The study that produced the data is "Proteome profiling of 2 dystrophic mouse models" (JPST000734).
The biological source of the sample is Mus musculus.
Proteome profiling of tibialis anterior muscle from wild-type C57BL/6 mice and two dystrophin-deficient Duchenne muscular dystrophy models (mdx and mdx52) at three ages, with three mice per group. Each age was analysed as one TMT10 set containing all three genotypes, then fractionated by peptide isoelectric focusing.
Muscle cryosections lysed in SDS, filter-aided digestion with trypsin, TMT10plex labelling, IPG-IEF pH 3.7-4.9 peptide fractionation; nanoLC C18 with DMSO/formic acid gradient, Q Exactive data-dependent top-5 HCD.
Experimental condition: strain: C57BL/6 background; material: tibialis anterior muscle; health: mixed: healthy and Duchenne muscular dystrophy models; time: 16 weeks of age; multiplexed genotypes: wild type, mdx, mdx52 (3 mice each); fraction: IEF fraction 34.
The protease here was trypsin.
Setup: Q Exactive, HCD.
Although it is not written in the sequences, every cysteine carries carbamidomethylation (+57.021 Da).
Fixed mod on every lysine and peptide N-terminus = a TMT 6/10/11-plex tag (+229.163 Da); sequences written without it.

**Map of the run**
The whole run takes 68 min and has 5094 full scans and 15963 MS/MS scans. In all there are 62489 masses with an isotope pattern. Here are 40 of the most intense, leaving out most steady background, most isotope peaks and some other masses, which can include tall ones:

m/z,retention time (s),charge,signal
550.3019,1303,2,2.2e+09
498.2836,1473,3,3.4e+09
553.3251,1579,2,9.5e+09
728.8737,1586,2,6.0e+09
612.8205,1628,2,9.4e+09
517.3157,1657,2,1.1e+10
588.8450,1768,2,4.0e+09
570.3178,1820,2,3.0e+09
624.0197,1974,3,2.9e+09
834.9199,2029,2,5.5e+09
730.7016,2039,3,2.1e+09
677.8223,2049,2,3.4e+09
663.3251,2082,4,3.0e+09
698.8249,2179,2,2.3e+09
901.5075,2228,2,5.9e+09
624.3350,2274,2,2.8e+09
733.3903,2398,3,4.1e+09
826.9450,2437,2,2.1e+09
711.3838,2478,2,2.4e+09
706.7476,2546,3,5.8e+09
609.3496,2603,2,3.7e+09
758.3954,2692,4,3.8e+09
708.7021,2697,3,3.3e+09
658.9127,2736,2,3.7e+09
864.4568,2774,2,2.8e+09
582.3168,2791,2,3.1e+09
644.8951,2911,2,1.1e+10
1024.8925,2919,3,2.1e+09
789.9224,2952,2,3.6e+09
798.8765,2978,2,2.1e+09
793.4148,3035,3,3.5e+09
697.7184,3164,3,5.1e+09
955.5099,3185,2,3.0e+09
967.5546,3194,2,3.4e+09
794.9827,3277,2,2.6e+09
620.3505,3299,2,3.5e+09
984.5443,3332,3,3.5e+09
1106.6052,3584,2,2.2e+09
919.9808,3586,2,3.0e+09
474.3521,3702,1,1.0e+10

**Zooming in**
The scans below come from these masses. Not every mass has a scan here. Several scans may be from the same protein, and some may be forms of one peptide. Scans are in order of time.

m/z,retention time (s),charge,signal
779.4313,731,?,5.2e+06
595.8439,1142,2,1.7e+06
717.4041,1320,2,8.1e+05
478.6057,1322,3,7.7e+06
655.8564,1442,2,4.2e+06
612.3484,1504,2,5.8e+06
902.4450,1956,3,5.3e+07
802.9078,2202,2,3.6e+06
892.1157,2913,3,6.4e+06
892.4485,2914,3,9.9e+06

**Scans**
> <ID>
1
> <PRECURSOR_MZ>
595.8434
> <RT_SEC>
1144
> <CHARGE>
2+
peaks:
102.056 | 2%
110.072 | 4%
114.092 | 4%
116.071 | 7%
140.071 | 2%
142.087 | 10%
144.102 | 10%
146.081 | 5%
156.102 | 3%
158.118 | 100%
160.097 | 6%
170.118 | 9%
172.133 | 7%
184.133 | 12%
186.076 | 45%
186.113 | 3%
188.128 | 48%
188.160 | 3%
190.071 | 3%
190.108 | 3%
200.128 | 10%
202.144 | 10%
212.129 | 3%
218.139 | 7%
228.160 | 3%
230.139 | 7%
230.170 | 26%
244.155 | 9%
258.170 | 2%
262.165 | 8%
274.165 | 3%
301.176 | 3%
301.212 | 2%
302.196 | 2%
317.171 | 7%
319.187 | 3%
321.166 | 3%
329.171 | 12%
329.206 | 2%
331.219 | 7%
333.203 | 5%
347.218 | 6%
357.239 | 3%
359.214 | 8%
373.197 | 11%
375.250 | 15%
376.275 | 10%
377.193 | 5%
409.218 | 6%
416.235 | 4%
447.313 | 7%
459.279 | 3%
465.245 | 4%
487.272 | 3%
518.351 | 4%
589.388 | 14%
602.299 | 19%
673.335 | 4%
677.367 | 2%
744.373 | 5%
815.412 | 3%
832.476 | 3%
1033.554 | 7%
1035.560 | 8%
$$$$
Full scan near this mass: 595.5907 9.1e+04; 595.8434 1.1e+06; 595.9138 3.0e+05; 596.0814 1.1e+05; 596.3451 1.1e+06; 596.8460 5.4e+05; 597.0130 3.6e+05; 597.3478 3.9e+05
Interpreted peaks:
y1 +K 376.275
y2 +A 447.313
y3 +A 518.351
y4 +A 589.388
y7 +GAD 832.476
b1 +E 359.214
b2 +G 416.235
b3 +A 487.272
b4 +D 602.299
b5 +A 673.335
b6 +A 744.373
b7 +A 815.412
a1 331.219
a3 459.279
Imm-E 102.056
cleaved tag 230.170
Suggested sequence: EGADAAAK
ID confidence: 99%

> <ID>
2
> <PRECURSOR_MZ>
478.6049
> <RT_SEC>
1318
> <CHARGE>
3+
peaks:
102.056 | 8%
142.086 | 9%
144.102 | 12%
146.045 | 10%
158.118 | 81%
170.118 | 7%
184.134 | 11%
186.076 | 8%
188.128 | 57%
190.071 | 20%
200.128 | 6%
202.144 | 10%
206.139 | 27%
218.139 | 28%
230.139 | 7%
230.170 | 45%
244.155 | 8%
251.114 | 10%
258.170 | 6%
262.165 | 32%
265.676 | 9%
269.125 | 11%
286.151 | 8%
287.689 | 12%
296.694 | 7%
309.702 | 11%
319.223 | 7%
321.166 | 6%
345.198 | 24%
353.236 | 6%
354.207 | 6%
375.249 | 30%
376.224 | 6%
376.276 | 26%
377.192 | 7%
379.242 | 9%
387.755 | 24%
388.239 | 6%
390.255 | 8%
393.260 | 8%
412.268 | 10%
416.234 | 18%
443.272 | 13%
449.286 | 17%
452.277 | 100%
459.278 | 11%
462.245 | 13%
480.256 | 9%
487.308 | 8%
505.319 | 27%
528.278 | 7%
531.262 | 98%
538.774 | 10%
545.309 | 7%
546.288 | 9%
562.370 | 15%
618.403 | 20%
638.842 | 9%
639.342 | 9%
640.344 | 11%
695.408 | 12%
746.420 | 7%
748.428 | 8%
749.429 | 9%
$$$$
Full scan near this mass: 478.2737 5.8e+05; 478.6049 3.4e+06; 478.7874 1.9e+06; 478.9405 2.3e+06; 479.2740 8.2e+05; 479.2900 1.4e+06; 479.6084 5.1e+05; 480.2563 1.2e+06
Interpreted peaks:
y1 +K 376.276
y2 +E 505.319
y3 +I 618.403
y3++ 309.702
y4++ +R 387.755
y5++ +E 452.277
y7++ +AD 545.309
b1 +D 345.198
b2 +A 416.234
b3 +D 531.262
y2-H2O 487.308
y2-H2O++ 244.155
y4-NH3++ 379.242
y5-H2O++ 443.272
a2 388.239
internal-ERIE 528.278
Imm-E 102.056
cleaved tag 230.170
Suggested sequence: DADERIEK
ID confidence: 99%

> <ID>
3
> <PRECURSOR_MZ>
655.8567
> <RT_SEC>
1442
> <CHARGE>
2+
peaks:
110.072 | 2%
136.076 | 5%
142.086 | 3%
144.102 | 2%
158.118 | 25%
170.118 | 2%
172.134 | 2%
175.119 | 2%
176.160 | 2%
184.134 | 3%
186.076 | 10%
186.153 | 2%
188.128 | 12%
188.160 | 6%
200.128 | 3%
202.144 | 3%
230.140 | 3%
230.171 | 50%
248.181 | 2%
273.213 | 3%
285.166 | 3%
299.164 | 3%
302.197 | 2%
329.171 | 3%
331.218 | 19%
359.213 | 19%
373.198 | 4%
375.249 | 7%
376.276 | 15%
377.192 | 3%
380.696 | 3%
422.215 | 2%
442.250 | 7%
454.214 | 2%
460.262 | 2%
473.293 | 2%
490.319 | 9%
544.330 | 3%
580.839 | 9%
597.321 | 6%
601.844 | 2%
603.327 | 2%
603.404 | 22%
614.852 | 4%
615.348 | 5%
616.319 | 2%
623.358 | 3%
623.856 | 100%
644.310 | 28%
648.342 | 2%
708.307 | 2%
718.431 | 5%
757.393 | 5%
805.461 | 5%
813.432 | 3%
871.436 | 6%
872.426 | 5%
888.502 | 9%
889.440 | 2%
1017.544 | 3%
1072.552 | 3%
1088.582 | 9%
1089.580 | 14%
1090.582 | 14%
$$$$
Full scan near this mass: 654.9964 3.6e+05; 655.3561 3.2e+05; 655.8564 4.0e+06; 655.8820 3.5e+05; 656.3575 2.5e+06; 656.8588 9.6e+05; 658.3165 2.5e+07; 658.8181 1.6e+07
Interpreted peaks:
y1 +K 376.276
y2 +N 490.319
y3 +L 603.404
y4 +D 718.431
y5 +S 805.461
b1 +E 359.213
b4 +M(+15.99)SD 708.307
y2-NH3 473.293
y6-CH4SO 888.502
b2-CH4SO 442.250
b4-CH4SO 644.310
b5-CH4SO 757.393
b6-CH4SO 871.436
a1 331.218
prec-CH4SO++ 623.856
cleaved tag 230.171
Suggested sequence: EM(+15.99)SDLNK
ID confidence: 99%

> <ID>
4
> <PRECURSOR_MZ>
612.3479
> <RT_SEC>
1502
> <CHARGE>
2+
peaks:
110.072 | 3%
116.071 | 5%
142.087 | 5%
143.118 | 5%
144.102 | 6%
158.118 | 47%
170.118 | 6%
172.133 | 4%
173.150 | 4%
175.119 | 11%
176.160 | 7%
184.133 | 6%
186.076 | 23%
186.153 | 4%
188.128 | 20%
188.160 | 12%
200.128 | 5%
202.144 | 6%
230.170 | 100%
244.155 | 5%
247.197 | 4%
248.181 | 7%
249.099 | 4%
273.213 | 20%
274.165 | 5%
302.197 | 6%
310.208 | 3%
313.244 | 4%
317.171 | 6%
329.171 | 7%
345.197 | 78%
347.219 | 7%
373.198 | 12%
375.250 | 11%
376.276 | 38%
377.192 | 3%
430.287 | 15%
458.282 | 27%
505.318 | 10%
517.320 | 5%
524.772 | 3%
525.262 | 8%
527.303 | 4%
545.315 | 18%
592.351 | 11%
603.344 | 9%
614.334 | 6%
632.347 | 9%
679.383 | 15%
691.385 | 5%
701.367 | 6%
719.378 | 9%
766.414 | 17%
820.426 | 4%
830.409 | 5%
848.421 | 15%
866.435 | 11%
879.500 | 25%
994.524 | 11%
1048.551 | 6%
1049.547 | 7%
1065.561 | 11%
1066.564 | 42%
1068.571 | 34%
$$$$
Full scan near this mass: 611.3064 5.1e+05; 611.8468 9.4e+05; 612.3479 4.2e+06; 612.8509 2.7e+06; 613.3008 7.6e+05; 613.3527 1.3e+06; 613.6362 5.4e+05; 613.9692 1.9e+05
Interpreted peaks:
y1 +K 376.276
y2 +E 505.318
y3 +S 592.351
y4 +S 679.383
y5 +S 766.414
y6 +L 879.500
b1 +D 345.197
b2 +L 458.282
b3 +S 545.315
b4 +S 632.347
b5 +S 719.378
b6 +E 848.421
b3-H2O 527.303
b4-H2O 614.334
b5-H2O 701.367
b6-H2O 830.409
a2 430.287
a3 517.320
a5 691.385
a6 820.426
prec-H2O++ 603.344
cleaved tag 230.170
Suggested sequence: DLSSSEK
ID confidence: 99%

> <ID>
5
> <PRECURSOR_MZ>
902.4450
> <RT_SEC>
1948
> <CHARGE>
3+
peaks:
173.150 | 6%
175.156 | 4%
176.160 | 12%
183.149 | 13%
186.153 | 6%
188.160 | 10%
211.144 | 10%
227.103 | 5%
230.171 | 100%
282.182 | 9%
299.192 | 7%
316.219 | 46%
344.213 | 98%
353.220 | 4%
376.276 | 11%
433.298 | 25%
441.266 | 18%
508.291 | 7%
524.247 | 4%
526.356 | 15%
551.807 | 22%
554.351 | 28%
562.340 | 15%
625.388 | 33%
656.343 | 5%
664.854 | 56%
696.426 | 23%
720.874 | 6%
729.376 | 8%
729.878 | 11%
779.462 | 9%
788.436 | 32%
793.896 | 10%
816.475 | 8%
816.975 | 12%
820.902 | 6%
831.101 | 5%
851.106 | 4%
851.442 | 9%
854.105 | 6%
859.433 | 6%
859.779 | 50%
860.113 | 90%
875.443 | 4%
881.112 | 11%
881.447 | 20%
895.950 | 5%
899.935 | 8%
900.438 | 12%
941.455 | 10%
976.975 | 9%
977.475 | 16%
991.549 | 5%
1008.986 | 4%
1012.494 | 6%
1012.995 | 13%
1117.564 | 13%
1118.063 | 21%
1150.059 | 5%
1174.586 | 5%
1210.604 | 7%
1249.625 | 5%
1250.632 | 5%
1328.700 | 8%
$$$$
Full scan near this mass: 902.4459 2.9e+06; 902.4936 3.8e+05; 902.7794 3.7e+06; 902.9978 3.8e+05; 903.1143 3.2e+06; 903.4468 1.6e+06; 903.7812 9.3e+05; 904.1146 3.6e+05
Interpreted peaks:
y1 +K 376.276
y2 +G 433.298
y3 +E 562.340
y5 +PE 788.436
y7++ +AR 508.291
y8++ +S 551.807
y10 +PE 1328.700
y10++ 664.854
y11++ +E 729.376
y12++ +E 793.896
b1 +N 344.213
b2 +P 441.266
b3 +L 554.351
b4 +A 625.388
b5 +A 696.426
y10-NH3++ 656.343
b6-CH4SO 779.462
a1 316.219
a3 526.356
prec-CH4SO+++ 881.112
internal-PL-CO 183.149
internal-PL 211.144
internal-EP 227.103
internal-PLA 282.182
internal-PLAA 353.220
cleaved tag 230.171
y11++ M+1 729.878
prec-CH4SO+++ M+1 881.447
Suggested sequence: NPLAAM(+15.99)M(+15.99)EEEPESARPEEGK
ID confidence: 99%

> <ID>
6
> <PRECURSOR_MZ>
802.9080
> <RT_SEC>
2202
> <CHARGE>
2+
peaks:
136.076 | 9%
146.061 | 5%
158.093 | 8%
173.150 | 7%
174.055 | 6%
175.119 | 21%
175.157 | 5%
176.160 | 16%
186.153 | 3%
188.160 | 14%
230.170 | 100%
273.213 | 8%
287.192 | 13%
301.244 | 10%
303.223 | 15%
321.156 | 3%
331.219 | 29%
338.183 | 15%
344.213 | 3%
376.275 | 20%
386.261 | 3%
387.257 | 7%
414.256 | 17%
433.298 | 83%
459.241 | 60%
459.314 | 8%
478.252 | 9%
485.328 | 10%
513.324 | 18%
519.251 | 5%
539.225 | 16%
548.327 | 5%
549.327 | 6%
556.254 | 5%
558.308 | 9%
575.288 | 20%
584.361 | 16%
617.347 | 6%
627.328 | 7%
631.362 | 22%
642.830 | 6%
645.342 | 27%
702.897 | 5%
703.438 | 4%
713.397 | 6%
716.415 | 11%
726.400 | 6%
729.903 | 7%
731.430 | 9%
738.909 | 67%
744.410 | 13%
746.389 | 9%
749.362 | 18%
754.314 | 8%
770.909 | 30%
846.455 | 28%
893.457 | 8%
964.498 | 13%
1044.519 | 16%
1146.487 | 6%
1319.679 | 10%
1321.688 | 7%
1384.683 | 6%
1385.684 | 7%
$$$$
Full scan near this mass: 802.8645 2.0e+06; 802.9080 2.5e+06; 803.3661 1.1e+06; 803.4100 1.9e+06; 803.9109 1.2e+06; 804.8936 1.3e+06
Interpreted peaks:
y1 +K 376.275
y2 +G 433.298
y3 +D 548.327
b1 +T 331.219
b2 +M(+15.99) 478.252
y4-CH4SO 631.362
y5-CH4SO 746.389
y6-CH4SO 893.457
y7-CH4SO 964.498
b2-CH4SO 414.256
b3-CH4SO 513.324
b4-CH4SO 584.361
b5-CH4SO 731.430
b6-CH4SO 846.455
a1 303.223
a3 549.327
prec-CH4SO++ 770.909
cleaved tag 230.170
Suggested sequence: TM(+15.99)VAFDM(+15.99)DGK
ID confidence: 98%

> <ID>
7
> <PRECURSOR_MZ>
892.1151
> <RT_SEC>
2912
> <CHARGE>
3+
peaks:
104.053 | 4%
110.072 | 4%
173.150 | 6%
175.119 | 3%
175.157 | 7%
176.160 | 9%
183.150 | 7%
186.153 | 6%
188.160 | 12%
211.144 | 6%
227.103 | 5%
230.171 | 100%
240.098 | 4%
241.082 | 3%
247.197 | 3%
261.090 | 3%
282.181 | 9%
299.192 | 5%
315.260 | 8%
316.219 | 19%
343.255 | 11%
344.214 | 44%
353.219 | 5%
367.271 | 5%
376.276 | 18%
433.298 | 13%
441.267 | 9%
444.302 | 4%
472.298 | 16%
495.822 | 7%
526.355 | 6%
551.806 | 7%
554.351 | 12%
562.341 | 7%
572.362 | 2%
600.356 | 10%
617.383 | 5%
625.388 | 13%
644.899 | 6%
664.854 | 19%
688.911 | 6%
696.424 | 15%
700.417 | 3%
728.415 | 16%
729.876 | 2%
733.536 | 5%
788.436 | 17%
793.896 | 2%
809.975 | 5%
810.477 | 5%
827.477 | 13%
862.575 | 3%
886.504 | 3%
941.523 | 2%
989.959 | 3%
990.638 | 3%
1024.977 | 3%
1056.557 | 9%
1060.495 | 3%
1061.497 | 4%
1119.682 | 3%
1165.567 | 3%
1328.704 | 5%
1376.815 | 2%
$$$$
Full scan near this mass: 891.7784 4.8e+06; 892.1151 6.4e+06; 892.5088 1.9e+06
Interpreted peaks:
y1 +K 376.276
y2 +G 433.298
y3 +E 562.341
y5 +PE 788.436
y8++ +SAR 551.806
y10 +PE 1328.704
y10++ 664.854
y12++ +EE 793.896
y16++ 1024.977
y17++ +A 1060.495
y19++ +PL 1165.567
b1 +N 344.214
b2 +P 441.267
b3 +L 554.351
b4 +A 625.388
b5 +A 696.424
a1 316.219
a3 526.355
internal-PL-CO 183.150
internal-PL 211.144
internal-EP 227.103
internal-ME 261.090
internal-PLA 282.181
internal-PLAA 353.219
Imm-M 104.053
cleaved tag 230.171
Suggested sequence: NPLAAMMEEEPESARPEEGK with an M+1 precursor
ID confidence: 99%

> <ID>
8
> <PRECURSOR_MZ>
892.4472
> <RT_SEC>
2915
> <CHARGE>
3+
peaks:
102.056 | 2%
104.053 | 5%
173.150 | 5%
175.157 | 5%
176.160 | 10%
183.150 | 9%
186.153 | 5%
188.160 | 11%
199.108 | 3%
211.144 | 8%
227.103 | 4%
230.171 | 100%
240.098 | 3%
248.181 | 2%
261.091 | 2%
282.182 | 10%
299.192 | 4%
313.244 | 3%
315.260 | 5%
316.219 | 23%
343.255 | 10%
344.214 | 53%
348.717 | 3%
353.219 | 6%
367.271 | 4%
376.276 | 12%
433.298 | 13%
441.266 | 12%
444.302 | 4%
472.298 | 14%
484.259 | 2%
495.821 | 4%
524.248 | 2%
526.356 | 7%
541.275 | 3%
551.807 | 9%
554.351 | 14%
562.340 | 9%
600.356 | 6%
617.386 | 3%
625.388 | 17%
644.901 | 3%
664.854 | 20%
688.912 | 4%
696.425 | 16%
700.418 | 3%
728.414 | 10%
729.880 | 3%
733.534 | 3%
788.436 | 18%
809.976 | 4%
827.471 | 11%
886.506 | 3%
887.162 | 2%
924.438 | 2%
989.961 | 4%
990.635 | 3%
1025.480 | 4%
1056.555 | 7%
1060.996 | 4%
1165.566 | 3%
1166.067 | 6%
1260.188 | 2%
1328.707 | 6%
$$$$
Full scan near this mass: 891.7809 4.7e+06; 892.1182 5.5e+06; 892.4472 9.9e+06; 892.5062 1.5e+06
Interpreted peaks:
y1 +K 376.276
y2 +G 433.298
y3 +E 562.340
y5 +PE 788.436
y8++ +SAR 551.807
y10 +PE 1328.707
y10++ 664.854
y19++ 1165.566
b1 +N 344.214
b2 +P 441.266
b3 +L 554.351
b4 +A 625.388
b5 +A 696.425
b6 +M 827.471
a1 316.219
a3 526.356
internal-PL-CO 183.150
internal-EP-CO 199.108
internal-PL 211.144
internal-EP 227.103
internal-ME 261.091
internal-PLA 282.182
internal-PLAA 353.219
internal-PLAAM 484.259
internal-PESAR 541.275
Imm-E 102.056
Imm-M 104.053
cleaved tag 230.171
y19++ M+1 1166.067
Suggested sequence: NPLAAMMEEEPESARPEEGK with an M+2 precursor
ID confidence: 99%

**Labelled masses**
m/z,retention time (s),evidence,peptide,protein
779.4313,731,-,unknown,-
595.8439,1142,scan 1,EGADAAAK,Dctn1
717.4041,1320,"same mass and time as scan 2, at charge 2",DADERIEK,Dctn1
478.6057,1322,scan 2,DADERIEK,Dctn1
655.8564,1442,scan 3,EM(+15.99)SDLNK,Naa35
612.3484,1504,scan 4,DLSSSEK,Dctn1
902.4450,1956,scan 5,NPLAAM(+15.99)M(+15.99)EEEPESARPEEGK,Stac3
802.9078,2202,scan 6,TM(+15.99)VAFDM(+15.99)DGK,Naa35
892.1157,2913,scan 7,NPLAAMMEEEPESARPEEGK with an M+1 precursor,Stac3
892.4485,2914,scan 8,NPLAAMMEEEPESARPEEGK with an M+2 precursor,Stac3

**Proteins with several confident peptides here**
- Scans 1, 2 and 4: 3 peptides of Dynactin subunit 1 (Dctn1, O08788). These scans cover residues 120-127, 379-385 and 986-993 of its 1281 residues.
- Scans 3 and 6: 2 peptides of N-alpha-acetyltransferase 35, NatC auxiliary subunit (Naa35, Q6PHQ8). These scans cover residues 592-601 and 639-645 of its 725 residues.